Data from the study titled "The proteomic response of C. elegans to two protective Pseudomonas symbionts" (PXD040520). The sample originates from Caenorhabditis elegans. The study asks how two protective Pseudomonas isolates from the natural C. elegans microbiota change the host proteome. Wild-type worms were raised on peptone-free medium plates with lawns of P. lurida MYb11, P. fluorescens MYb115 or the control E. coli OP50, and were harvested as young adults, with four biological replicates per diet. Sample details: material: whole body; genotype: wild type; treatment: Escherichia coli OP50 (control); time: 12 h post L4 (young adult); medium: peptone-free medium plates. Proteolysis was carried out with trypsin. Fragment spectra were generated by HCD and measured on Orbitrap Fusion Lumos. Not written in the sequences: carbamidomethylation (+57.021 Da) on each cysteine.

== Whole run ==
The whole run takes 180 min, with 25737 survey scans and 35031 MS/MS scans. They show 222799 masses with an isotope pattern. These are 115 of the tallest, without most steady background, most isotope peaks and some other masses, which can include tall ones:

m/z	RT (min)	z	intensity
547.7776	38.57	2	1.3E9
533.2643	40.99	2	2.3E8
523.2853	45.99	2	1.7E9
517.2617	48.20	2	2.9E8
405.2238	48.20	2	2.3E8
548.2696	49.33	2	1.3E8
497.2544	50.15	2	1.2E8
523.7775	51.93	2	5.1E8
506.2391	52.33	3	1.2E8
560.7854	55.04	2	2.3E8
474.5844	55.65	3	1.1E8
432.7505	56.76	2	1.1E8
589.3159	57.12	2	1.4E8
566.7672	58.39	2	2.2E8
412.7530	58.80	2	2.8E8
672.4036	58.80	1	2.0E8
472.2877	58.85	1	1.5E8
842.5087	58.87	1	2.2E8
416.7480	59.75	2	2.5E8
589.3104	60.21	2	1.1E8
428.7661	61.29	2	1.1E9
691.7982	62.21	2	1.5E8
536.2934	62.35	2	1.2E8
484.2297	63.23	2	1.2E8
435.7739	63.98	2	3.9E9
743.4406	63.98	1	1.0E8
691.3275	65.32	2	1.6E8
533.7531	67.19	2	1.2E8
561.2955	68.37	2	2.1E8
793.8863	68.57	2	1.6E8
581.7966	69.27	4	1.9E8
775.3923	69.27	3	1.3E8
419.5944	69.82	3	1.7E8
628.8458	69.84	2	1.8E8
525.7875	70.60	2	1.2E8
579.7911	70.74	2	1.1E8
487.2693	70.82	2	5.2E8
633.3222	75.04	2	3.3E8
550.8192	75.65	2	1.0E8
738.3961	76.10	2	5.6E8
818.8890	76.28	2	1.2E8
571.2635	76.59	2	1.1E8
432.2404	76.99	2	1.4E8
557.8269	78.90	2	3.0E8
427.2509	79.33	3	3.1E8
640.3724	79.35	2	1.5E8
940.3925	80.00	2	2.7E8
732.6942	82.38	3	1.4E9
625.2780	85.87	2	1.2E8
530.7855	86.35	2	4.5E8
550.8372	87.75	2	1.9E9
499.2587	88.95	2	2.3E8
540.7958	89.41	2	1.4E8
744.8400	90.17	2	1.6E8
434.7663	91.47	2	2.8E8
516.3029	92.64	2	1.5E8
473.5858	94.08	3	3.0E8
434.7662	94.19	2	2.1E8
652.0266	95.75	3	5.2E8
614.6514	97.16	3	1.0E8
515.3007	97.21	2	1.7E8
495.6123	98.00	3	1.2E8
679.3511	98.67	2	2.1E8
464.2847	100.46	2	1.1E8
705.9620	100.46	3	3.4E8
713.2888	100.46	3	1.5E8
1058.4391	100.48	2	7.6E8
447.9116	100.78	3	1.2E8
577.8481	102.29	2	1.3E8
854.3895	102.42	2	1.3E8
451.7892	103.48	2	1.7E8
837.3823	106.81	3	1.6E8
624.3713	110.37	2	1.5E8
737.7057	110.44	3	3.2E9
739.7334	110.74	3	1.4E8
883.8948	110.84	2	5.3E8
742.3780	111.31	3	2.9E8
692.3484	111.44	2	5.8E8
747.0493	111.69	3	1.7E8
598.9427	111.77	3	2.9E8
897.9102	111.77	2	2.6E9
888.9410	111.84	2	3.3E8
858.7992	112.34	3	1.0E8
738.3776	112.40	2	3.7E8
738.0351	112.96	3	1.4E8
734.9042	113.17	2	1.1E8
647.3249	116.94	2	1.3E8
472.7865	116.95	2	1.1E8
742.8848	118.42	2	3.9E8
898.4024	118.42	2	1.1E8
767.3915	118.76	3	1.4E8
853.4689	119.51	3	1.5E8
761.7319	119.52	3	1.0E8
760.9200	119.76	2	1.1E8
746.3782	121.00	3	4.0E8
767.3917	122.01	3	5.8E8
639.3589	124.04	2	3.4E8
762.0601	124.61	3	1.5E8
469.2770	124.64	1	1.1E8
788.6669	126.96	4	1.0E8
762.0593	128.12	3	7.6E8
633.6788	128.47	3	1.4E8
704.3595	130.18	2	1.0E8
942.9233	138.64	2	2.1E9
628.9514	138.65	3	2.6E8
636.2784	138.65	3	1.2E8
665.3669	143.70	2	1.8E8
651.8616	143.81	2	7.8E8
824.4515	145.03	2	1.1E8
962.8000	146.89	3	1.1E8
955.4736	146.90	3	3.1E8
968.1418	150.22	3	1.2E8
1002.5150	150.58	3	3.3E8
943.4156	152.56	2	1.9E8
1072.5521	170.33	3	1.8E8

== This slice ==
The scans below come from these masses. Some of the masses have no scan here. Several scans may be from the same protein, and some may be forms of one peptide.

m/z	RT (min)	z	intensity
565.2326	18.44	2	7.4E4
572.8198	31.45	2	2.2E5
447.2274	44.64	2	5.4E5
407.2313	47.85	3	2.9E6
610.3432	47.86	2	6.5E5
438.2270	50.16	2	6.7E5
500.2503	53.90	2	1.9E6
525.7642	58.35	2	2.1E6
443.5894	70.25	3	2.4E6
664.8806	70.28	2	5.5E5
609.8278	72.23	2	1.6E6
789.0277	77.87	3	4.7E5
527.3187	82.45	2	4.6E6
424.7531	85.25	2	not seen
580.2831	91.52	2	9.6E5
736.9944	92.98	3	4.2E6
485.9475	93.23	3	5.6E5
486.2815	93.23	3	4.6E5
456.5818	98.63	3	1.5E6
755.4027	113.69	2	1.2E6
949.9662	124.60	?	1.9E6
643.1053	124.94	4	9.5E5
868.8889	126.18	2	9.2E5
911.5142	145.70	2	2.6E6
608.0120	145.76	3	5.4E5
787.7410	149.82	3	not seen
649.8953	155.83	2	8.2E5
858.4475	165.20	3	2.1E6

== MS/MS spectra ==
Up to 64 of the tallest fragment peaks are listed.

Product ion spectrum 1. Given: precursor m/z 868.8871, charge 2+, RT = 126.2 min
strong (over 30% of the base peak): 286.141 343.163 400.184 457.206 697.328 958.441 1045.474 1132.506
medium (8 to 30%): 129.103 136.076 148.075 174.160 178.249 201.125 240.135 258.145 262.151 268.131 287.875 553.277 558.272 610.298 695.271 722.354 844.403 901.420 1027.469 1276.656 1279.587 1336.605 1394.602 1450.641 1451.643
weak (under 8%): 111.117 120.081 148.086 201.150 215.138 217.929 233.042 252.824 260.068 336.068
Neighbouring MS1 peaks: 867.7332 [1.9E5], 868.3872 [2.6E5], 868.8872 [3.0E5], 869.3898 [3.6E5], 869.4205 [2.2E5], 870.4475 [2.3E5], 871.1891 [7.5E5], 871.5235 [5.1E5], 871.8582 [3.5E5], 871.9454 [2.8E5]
Sequences that fit: unknown

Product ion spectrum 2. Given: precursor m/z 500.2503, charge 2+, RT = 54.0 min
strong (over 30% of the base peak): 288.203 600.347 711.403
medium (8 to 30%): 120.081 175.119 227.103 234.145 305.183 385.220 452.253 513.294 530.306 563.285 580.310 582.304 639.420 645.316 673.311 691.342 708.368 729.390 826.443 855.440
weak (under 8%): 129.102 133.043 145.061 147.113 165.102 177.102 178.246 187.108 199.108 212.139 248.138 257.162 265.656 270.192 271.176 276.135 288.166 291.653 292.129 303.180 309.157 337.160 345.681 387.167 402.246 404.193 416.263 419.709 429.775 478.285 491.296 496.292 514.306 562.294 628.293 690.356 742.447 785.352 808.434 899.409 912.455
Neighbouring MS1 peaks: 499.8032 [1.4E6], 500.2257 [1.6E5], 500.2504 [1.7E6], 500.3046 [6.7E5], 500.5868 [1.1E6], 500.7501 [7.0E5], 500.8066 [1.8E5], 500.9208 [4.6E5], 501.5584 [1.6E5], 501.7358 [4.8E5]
Sequences that fit:
1) SGFQQFASK	99%
Assigned peaks: y_1 147.113, y_2 234.145, y_3 305.183, y_4 452.253, y_5 580.310, y_6 708.368, y_7 855.440, y_8 912.455, b_2 145.061, b_3 292.129, y_1-H2O 129.102, y_5-H2O 562.294, y_5-NH3 563.285, y_6-H2O 690.356, y_6-NH3 691.342, y_6-H2O++ 345.681, y_7-NH3++ 419.709, internal FQQ 404.193, F immonium 120.081

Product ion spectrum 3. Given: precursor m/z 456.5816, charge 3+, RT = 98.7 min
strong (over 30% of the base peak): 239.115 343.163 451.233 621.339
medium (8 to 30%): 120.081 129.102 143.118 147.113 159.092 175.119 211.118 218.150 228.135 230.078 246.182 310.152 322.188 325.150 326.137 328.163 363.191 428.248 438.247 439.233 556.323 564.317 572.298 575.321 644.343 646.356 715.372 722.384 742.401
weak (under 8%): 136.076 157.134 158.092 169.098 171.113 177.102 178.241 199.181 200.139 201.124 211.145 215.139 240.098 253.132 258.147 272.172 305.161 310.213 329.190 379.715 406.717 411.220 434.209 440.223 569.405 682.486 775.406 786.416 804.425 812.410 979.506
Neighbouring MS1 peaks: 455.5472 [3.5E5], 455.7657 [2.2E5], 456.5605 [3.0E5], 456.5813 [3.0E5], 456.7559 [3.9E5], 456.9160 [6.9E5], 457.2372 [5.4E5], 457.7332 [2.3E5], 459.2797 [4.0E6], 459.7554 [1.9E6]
Sequences that fit:
1) KELGFATGIEFR	99%
Assigned peaks: y_1 175.119, y_2 322.188, y_3 451.233, y_4 564.317, y_5 621.339, y_6 722.384, b_2 258.147, b_4 428.248, b_5 575.321, b_6 646.356, b_8 804.425, y_1-NH3 158.092, y_2-NH3 305.161, y_3-NH3 434.209, y_7-H2O 775.406, y_9-H2O 979.506, b_4-NH3 411.220, b_8-H2O 786.416, F immonium 120.081

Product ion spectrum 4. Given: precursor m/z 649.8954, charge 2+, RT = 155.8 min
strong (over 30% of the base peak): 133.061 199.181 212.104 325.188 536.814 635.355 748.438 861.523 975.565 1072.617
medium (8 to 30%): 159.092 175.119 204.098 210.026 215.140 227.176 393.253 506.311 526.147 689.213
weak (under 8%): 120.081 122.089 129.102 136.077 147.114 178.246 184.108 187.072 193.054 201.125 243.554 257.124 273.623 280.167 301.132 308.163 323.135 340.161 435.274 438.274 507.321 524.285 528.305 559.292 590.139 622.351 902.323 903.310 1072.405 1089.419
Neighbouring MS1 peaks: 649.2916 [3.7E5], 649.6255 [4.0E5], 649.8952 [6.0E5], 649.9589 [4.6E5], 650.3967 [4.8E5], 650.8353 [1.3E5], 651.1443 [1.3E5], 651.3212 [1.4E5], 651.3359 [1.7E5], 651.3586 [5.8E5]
Sequences that fit:
1) IIPNILEAFIR	99%
Assigned peaks: y_1 175.119, y_3 435.274, y_4 506.311, y_5 635.355, y_6 748.438, y_7 861.523, y_8 975.565, y_9 1072.617, y_9++ 536.814, b_2 227.176, b_4 438.274, y_9-NH3++ 528.305, a_2 199.181, internal PN-CO 184.108, internal PN 212.104, internal IPN 325.188, F immonium 120.081

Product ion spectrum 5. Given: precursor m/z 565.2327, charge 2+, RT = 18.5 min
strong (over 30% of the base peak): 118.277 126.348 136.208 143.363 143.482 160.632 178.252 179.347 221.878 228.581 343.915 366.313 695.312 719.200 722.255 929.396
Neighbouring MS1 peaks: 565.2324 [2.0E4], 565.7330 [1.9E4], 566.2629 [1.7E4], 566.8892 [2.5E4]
Sequences that fit:
1) EASM(+15.99)GQGYDR	50%
2) none of these	50%
Assigned peaks: y_6 695.312, y_8 929.396

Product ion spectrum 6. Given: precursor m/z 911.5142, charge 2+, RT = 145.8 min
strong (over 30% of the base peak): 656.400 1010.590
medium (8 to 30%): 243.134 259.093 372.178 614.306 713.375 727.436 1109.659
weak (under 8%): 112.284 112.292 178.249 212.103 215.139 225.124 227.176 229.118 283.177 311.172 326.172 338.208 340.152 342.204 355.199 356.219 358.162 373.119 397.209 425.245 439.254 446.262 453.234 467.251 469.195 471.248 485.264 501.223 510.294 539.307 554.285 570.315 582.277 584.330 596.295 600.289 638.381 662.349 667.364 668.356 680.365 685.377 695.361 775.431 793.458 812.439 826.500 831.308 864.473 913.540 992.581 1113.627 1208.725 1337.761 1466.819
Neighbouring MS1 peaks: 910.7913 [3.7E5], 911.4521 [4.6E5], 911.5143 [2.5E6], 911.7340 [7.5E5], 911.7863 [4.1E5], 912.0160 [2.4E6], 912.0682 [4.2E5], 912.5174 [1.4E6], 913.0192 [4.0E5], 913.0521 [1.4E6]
Sequences that fit:
1) ELLEEVVPSVAPIDLAK	99%
Assigned peaks: y_4 446.262, y_6 656.400, y_7 727.436, y_8 826.500, y_9 913.540, y_10 1010.590, y_11 1109.659, y_12 1208.725, y_13 1337.761, y_14 1466.819, b_2 243.134, b_3 356.219, b_4 485.264, b_5 614.306, b_6 713.375, b_7 812.439, y_6-H2O 638.381, y_10-H2O 992.581, b_2-H2O 225.124, b_3-H2O 338.208, b_4-H2O 467.251, b_5-H2O 596.295, b_6-H2O 695.361, a_2 215.139, a_6 685.377, internal LL 227.176, internal EV 229.118, internal EE 259.093, internal PID 326.172, internal EEV-H2O 340.152, internal IDL 342.204, internal PSVA 355.199, internal EEV 358.162, internal LEE 372.178, internal APID 397.209, internal PIDL 439.254, internal LEEV 471.248, internal PIDLA 510.294

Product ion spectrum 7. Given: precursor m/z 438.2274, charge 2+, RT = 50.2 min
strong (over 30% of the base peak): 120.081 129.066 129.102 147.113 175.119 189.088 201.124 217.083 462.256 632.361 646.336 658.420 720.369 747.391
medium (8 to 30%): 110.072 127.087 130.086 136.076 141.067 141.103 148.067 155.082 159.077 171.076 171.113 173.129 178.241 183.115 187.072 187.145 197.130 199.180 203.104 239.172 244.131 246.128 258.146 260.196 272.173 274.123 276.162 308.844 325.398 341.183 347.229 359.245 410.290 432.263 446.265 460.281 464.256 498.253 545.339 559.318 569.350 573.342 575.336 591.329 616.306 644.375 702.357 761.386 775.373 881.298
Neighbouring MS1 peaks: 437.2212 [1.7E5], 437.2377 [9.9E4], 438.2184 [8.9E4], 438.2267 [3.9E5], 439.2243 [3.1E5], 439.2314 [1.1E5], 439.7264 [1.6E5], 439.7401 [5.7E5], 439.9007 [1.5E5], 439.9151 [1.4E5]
Sequences that fit:
1) GADGLDSIK	99%
Assigned peaks: y_1 147.113, y_2 260.196, y_3 347.229, y_4 462.256, y_5 575.336, y_6 632.361, y_7 747.391, b_2 129.066, y_1-H2O 129.102, y_1-NH3 130.086

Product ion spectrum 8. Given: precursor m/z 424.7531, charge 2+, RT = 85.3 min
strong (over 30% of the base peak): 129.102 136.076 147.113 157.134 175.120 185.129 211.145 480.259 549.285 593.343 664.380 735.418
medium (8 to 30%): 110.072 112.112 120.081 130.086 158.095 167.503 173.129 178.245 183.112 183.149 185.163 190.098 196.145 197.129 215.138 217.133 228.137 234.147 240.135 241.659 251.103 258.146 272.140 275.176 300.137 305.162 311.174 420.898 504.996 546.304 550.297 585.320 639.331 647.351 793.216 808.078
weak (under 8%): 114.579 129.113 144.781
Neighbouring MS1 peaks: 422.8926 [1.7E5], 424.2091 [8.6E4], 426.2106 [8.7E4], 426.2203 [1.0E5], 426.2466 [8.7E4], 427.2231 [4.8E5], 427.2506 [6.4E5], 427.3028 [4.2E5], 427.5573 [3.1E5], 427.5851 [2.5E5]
Sequences that fit:
1) LAALSAFR	99%
Assigned peaks: y_1 175.120, y_4 480.259, y_5 593.343, y_6 664.380, y_7 735.418, b_2 185.129, y_1-NH3 158.095, y_2-NH3 305.162, y_6-NH3 647.351, a_2 157.134, F immonium 120.081, R immonium 129.113

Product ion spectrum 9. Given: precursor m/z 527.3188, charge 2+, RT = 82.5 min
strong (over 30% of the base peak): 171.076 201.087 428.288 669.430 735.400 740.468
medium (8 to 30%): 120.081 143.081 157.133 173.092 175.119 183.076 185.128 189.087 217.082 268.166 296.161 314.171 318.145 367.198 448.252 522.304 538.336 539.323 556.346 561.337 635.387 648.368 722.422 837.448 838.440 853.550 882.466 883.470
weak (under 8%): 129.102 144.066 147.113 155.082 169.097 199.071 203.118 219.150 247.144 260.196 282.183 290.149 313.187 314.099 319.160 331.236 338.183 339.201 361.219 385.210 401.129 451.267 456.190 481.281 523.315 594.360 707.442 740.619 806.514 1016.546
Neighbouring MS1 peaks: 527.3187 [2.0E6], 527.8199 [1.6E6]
Sequences that fit:
1) EAIALQPALK	99%
Assigned peaks: y_1 147.113, y_2 260.196, y_3 331.236, y_4 428.288, y_5 556.346, y_6 669.430, y_7 740.468, y_8 853.550, b_2 201.087, b_3 314.171, b_4 385.210, y_1-H2O 129.102, y_5-NH3 539.323, b_2-H2O 183.076, b_3-H2O 296.161, b_4-H2O 367.198, a_2 173.092, internal AI-CO 157.133, internal PA 169.097, internal AI 185.128, internal PAL 282.183, internal ALQ 313.187, internal LQP 339.201

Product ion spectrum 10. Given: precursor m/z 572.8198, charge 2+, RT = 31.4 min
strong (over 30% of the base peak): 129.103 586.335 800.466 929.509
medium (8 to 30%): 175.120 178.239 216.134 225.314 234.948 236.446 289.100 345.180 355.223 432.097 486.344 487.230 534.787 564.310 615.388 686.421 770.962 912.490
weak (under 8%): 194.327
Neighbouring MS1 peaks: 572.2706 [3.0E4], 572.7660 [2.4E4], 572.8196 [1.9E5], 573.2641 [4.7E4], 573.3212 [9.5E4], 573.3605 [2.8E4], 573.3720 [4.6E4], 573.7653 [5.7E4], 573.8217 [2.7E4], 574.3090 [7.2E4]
Sequences that fit:
1) SKENAEIVVR	99%
Assigned peaks: y_1 175.120, y_4 486.344, y_5 615.388, y_6 686.421, y_7 800.466, y_8 929.509, b_2 216.134, b_3 345.180, y_8-NH3 912.490, prec-NH3++ 564.310

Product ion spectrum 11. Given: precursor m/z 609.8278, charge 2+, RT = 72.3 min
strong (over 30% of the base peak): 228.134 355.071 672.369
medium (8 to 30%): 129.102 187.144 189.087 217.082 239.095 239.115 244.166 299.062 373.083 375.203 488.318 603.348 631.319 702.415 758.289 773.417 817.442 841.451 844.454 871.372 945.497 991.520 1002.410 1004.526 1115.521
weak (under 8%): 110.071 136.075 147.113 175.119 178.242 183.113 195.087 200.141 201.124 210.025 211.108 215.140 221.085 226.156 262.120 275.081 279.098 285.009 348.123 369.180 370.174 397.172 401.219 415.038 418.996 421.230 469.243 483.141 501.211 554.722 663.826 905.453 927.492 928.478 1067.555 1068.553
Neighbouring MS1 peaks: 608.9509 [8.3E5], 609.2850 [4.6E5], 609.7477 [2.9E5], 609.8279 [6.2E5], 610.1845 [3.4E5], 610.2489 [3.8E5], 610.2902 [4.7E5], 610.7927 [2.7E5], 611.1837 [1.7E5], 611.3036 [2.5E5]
Sequences that fit:
1) INFATPGSQVGK	90%
Assigned peaks: y_1 147.113, y_7 672.369, y_8 773.417, y_9 844.454, y_10 991.520, b_2 228.134, b_3 375.203, y_1-H2O 129.102, b_2-NH3 211.108, a_2 200.141, internal PGSQ 370.174, internal PGSQV 469.243

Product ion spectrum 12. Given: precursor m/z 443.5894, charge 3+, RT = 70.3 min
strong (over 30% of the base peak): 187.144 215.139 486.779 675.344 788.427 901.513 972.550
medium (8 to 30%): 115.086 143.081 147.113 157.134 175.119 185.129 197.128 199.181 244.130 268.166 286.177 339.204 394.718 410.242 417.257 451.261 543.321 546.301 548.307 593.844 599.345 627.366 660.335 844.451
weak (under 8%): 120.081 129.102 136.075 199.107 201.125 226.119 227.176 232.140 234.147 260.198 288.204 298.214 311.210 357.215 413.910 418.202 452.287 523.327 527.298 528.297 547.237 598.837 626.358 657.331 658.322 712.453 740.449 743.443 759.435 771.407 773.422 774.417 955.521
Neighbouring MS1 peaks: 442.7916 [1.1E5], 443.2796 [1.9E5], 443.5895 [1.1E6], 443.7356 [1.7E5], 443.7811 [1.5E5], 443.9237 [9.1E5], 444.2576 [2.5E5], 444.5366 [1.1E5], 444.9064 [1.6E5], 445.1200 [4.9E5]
Sequences that fit:
1) AATLAILEENRK	99%
Assigned peaks: y_1 147.113, y_3 417.257, y_4 546.301, y_5 675.344, y_6 788.427, y_6++ 394.718, y_7 901.513, y_7++ 451.261, y_8 972.550, y_8++ 486.779, y_9++ 543.321, y_10++ 593.844, b_2 143.081, b_3 244.130, b_4 357.215, y_1-H2O 129.102, y_5-H2O 657.331, y_5-NH3 658.322, y_6-NH3 771.407, y_8-NH3 955.521, b_3-H2O 226.119, b_4-H2O 339.204, b_5-H2O 410.242, b_6-H2O 523.327, a_2 115.086, internal LA-CO 157.134, internal LA 185.129, internal TL-CO 187.144, internal TL-H2O 197.128, internal IL-CO 199.181, internal TL 215.139, internal IL 227.176, internal ATL-H2O 268.166, internal ATL 286.177, internal LAI 298.214

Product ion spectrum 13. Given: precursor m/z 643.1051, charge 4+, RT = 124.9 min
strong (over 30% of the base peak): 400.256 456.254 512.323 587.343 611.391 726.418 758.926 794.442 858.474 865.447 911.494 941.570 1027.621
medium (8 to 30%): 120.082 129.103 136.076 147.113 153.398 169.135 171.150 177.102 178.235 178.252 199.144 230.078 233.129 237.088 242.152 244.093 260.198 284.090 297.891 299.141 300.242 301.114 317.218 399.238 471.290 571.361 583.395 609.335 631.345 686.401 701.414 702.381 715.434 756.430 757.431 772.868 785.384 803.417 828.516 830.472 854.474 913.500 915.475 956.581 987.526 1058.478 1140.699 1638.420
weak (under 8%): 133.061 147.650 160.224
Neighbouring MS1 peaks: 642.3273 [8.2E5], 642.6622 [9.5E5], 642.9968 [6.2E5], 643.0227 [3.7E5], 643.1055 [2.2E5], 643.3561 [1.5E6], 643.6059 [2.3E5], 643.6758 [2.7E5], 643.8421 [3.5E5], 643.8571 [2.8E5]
Sequences that fit:
1) REILVDQGAADNFLAQLKPETLK	99%
Assigned peaks: y_1 147.113, y_2 260.198, y_5 587.343, y_6 715.434, y_7 828.516, y_8 956.581, y_9 1027.621, y_10 1140.699, y_12++ 701.414, y_13++ 758.926, y_14++ 794.442, y_16++ 858.474, b_3 399.238, b_4 512.323, b_5 611.391, b_6 726.418, b_7 854.474, b_8 911.494, b_8++ 456.254, y_1-H2O 129.103, y_17-H2O++ 913.500, a_5 583.395, internal DN 230.078, internal QL 242.152, internal DQ 244.093, internal DQG 301.114, F immonium 120.082

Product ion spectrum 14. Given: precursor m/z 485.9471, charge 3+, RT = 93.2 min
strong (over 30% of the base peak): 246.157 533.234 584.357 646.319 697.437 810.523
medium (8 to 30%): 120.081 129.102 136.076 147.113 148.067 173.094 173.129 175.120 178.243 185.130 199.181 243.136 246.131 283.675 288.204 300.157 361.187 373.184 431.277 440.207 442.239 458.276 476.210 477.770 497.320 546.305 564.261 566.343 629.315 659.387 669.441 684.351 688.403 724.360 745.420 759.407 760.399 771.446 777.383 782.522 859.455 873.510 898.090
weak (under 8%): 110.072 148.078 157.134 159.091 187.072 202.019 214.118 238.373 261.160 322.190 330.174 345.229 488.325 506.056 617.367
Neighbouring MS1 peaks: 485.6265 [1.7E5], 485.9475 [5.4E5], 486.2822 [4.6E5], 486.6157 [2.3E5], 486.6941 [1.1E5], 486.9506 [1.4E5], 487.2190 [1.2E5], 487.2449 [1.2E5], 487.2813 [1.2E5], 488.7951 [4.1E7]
Sequences that fit:
1) RLVQSLLIGDDAR	99%
Assigned peaks: y_1 175.120, y_2 246.157, y_3 361.187, y_4 476.210, y_5 533.234, y_6 646.319, y_7 759.407, b_4 497.320, b_5 584.357, b_6 697.437, b_7 810.523, b_5-H2O 566.343, b_5-H2O++ 283.675, a_6 669.441, internal DA 187.072

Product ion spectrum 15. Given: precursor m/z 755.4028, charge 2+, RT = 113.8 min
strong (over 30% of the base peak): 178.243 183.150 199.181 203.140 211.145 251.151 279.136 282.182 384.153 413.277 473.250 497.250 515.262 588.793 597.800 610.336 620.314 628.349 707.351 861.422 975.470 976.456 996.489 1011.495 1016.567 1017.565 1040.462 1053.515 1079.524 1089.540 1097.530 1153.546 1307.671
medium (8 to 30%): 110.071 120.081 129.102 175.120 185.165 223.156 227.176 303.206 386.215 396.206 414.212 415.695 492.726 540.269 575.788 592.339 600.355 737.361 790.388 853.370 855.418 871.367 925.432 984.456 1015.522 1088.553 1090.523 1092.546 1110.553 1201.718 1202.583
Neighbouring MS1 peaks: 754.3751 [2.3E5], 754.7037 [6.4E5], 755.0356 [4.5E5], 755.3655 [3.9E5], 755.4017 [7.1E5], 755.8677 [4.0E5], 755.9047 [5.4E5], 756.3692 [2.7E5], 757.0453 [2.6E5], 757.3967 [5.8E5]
Sequences that fit:
1) LLEVHM(+15.99)QETPLAL	99%
Assigned peaks: y_2 203.140, y_4 413.277, b_2 227.176, b_5 592.339, b_8 996.489, b_9 1097.530, b_10++ 597.800, b_11 1307.671, b_9-H2O 1079.524, b_9-H2O++ 540.269, b_10-H2O++ 588.793, a_2 199.181, internal PLA 282.182, H immonium 110.071

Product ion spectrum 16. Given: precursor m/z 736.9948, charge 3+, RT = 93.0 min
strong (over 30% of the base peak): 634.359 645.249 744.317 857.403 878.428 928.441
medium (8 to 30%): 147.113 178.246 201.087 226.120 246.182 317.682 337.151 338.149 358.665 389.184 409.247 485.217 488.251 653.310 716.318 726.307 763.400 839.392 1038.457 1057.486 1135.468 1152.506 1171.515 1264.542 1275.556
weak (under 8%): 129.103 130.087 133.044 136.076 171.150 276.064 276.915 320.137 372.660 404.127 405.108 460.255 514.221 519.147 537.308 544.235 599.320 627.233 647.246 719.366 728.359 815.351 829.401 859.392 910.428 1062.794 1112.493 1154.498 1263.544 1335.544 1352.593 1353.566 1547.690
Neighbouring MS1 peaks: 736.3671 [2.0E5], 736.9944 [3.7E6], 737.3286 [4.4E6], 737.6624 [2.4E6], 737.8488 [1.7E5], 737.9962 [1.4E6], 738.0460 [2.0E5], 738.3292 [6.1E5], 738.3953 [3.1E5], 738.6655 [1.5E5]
Sequences that fit:
1) EAHFCVLAENCDEPQYVK	99%
Assigned peaks: y_1 147.113, y_2 246.182, y_3 409.247, y_4 537.308, y_5 634.359, y_5++ 317.682, y_6 763.400, y_7 878.428, y_8 1038.457, y_9 1152.506, y_11 1352.593, b_2 201.087, b_3 338.149, b_4 485.217, b_5 645.249, b_6 744.317, b_6++ 372.660, b_7 857.403, b_8 928.441, b_9 1057.486, b_10 1171.515, y_1-H2O 129.103, y_1-NH3 130.087, y_9-NH3 1135.468, y_10-H2O 1263.544, y_11-NH3 1335.544, y_13-NH3 1547.690, b_3-H2O 320.137, b_5-H2O 627.233, b_6-H2O 726.307, b_7-H2O 839.392, b_8-H2O 910.428, b_10-NH3 1154.498, a_6 716.318, a_7 829.401, internal PQ 226.120, internal CD 276.064, internal PQY 389.184, internal ENC 404.127, internal CDE 405.108, internal PQYV 488.251, internal HFCV 544.235, C(cam) immonium 133.044, Y immonium 136.076

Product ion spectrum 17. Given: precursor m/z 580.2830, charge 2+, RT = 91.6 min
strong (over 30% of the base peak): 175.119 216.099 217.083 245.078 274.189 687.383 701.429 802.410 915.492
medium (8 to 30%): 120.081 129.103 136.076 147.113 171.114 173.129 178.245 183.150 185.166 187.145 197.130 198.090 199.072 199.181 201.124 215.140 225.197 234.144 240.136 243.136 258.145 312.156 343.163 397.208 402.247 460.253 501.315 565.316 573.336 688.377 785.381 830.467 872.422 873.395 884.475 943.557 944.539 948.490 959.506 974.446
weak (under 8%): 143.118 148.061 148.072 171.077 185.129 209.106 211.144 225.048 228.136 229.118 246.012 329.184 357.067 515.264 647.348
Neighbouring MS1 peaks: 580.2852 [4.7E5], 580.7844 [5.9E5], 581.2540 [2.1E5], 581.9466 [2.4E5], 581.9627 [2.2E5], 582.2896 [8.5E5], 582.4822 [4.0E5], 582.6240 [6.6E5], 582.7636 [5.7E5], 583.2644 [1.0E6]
Sequences that fit:
1) DEIDNIADVR	99%
Assigned peaks: y_1 175.119, y_2 274.189, y_4 460.253, y_5 573.336, y_6 687.383, y_7 802.410, y_8 915.492, b_2 245.078, y_7-NH3 785.381, a_2 217.083, internal IA 185.129, internal ID-CO 201.124, internal EI-CO 215.140, internal NI 228.136, internal ID 229.118, internal EI 243.136, internal IDN 343.163

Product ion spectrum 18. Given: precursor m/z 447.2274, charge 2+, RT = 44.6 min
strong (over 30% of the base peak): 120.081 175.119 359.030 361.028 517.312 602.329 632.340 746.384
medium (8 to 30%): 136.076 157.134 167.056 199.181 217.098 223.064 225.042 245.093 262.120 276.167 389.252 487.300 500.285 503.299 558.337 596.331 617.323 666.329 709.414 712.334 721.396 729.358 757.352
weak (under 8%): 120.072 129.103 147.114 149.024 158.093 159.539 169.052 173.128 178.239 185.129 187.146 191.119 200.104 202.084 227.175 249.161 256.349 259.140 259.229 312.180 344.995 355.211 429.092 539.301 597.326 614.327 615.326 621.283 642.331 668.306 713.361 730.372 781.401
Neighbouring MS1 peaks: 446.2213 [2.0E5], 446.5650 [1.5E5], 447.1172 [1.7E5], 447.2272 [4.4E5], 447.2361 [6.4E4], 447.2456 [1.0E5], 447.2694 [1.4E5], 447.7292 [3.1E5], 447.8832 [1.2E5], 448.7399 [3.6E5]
Sequences that fit:
1) FNDQLTR	99%
Assigned peaks: y_1 175.119, y_2 276.167, y_3 389.252, y_4 517.312, y_5 632.340, y_6 746.384, b_2 262.120, y_1-NH3 158.093, y_2-NH3 259.140, y_4-NH3 500.285, y_5-H2O 614.327, y_6-NH3 729.358, b_2-NH3 245.093, F immonium 120.081

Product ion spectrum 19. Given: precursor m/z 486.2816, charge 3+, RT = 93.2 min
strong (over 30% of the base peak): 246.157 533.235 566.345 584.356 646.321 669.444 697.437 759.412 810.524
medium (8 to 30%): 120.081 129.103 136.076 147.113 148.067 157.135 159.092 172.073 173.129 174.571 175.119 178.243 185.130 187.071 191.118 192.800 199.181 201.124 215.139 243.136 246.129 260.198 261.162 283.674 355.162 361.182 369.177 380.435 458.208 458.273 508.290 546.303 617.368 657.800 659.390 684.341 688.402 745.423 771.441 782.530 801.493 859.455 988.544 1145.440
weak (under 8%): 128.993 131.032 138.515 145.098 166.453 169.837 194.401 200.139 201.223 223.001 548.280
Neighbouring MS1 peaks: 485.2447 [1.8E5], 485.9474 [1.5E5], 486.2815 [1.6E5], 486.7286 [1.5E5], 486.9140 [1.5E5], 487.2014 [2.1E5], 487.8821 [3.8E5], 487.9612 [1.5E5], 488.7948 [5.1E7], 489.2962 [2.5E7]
Sequences that fit:
1) RLVQSLLIGDDAR selected as M+1	99%
Assigned peaks: y_1 175.119, y_2 246.157, y_3 361.182, y_5 533.235, y_6 646.321, y_7 759.412, b_5 584.356, b_6 697.437, b_7 810.524, y_4-H2O 458.208, b_5-H2O 566.345, b_5-H2O++ 283.674, a_6 669.444, a_7 782.530, internal SL-CO 173.129, internal DA 187.071, internal SL 201.124

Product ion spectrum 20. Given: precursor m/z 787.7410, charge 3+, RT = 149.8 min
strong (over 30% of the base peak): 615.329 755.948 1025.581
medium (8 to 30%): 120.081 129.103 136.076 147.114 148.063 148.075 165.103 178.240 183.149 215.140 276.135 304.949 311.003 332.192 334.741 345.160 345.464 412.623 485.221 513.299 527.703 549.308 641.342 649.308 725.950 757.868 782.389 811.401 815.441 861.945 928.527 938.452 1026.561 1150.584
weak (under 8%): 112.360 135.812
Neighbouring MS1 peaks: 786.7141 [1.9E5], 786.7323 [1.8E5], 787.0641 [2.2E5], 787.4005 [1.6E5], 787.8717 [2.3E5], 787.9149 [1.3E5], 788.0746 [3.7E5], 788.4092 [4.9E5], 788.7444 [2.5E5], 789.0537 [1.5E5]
Sequences that fit:
1) FQSISAFAPICNPITVPWGQK	90%
Assigned peaks: y_1 147.114, y_3 332.192, y_5 615.329, y_7 815.441, y_8 928.527, y_9 1025.581, y_9++ 513.299, b_2 276.135, y_1-H2O 129.103, b_3-H2O 345.160, internal IT 215.140, internal PICN 485.221, F immonium 120.081

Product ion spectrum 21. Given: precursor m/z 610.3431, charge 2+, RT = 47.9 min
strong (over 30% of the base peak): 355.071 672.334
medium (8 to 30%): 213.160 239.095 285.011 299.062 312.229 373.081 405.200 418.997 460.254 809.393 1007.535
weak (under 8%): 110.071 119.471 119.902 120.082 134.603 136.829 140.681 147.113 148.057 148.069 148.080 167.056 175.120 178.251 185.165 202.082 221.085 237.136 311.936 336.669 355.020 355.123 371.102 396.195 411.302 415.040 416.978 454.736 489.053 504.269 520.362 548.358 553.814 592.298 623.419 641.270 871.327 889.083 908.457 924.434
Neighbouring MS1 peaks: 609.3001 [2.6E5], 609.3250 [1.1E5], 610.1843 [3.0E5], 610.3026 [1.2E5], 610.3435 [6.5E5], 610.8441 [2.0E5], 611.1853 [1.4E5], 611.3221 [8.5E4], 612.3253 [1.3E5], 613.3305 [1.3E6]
Sequences that fit:
1) LVVVHPDTSPR	99%
Assigned peaks: y_1 175.120, y_4 460.254, y_6 672.334, y_6++ 336.669, y_7 809.393, y_7++ 405.200, y_8 908.457, y_8++ 454.736, y_9 1007.535, y_9++ 504.269, b_2 213.160, b_3 312.229, b_4 411.302, b_5 548.358, y_7-H2O++ 396.195, a_2 185.165, a_5 520.362, H immonium 110.071

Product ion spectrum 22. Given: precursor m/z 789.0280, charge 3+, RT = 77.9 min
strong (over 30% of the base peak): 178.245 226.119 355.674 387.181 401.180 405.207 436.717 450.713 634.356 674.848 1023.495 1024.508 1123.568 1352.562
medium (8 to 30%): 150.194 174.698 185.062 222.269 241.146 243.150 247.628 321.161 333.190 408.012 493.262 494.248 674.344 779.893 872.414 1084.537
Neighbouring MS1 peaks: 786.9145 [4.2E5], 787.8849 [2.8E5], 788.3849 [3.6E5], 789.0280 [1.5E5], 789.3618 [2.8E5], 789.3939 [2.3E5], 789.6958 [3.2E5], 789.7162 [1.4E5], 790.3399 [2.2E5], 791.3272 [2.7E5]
Against scan 16, the neutral mass is about 156.10 Da heavier. Shared peaks include scan 16's y_5. Moved by the same mass, divided by the ion's charge: that scan's b_3 to 494.248 (b_4 here), b_6++ to 450.713 (b_7++ here), b_8 to 1084.537 (b_9 here).
Sequences that fit:
1) REAHFCVLAENCDEPQYVK	90%
Assigned peaks: y_5 634.356, b_4 494.248, b_4++ 247.628, b_5++ 321.161, b_6++ 401.180, b_7++ 450.713, b_9 1084.537

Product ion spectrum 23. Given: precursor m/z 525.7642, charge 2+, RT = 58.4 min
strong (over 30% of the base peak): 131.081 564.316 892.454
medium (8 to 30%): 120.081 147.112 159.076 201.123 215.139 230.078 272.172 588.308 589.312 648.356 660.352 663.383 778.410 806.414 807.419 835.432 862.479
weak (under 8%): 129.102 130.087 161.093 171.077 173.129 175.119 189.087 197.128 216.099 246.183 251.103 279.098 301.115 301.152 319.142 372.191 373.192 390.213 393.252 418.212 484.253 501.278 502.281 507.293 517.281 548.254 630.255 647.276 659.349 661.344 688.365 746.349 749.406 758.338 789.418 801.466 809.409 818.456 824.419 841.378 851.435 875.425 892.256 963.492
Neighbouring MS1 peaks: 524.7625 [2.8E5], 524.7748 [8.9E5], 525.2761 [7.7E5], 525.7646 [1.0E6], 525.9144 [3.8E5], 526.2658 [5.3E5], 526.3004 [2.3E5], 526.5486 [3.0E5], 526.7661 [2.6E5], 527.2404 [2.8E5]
Sequences that fit:
1) SAGGDVGNFVK	99%
Assigned peaks: y_1 147.112, y_2 246.183, y_3 393.252, y_4 507.293, y_5 564.316, y_6 663.383, y_7 778.410, y_8 835.432, y_9 892.454, y_10 963.492, b_2 159.076, b_3 216.099, y_1-H2O 129.102, y_1-NH3 130.087, y_9-NH3 875.425, a_2 131.081, internal GGD 230.078, internal AGGD 301.115, internal GNF 319.142, internal VGNF 418.212, F immonium 120.081

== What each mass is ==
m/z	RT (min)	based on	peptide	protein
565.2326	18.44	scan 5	EASM(+15.99)GQGYDR (only a guess)	cpt-2, if the peptide is right
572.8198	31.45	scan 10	SKENAEIVVR	S-formylglutathione hydrolase (G5EF86)
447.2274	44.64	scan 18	FNDQLTR	cpt-2
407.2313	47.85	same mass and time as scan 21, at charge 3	LVVVHPDTSPR	S-formylglutathione hydrolase (G5EF86)
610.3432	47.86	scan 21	LVVVHPDTSPR	S-formylglutathione hydrolase (G5EF86)
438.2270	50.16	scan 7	GADGLDSIK	spt-16
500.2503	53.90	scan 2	SGFQQFASK	S-formylglutathione hydrolase (G5EF86)
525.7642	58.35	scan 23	SAGGDVGNFVK	spt-16
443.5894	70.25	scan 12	AATLAILEENRK	cpt-2
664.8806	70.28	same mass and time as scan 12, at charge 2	AATLAILEENRK	cpt-2
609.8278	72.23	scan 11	INFATPGSQVGK	spt-16
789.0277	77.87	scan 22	REAHFCVLAENCDEPQYVK	rps-12
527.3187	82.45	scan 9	EAIALQPALK	sod-2 (or a close relative)
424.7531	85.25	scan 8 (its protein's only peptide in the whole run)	LAALSAFR	RNA helicase (Q2WF63) (rests on one peptide)
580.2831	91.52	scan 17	DEIDNIADVR	tin-44
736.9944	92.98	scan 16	EAHFCVLAENCDEPQYVK	rps-12
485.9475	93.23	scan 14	RLVQSLLIGDDAR	cpt-2
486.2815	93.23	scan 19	RLVQSLLIGDDAR selected as M+1	cpt-2
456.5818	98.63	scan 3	KELGFATGIEFR	spt-16
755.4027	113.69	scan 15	LLEVHM(+15.99)QETPLAL	tin-44
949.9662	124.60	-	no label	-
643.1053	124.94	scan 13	REILVDQGAADNFLAQLKPETLK	S-formylglutathione hydrolase (G5EF86)
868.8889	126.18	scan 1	no label	-
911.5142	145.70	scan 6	ELLEEVVPSVAPIDLAK	S-formylglutathione hydrolase (G5EF86)
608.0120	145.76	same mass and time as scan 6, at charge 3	ELLEEVVPSVAPIDLAK	S-formylglutathione hydrolase (G5EF86)
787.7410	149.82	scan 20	FQSISAFAPICNPITVPWGQK	S-formylglutathione hydrolase (G5EF86)
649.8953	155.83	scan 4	IIPNILEAFIR	tin-44
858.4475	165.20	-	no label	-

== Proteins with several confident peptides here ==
- Scans 2, 6, 10, 13, 20 and 21: 6 peptides of S-formylglutathione hydrolase (CELE_Y48G10A.1, G5EF86). These scans cover residues 65-73, 76-86, 127-143, 167-187 and 218-250 of its 280 residues.
- Scans 3, 7, 11 and 23: 4 peptides of FACT complex subunit spt-16 (spt-16, Q9N5R9). These scans cover residues 27-35, 127-137, 346-357 and 570-581 of its 1030 residues.
- Scans 4, 15 and 17: 3 peptides of Probable mitochondrial import inner membrane translocase subunit tin-44 (tin-44, O02161). These scans cover residues 167-176, 295-305 and 413-425 of its 425 residues.
- Scans 12, 14, 18 and 19: 3 peptides of Calponin-homology (CH) domain-containing protein (cpt-2, G5ECS9). These scans cover residues 138-144, 331-343 and 505-516 of its 646 residues. Scan 5 may belong here too.
- Scans 16 and 22: 2 peptides of Small ribosomal subunit protein eS12 (rps-12, P49196). These scans cover residues 53-71 of its 140 residues.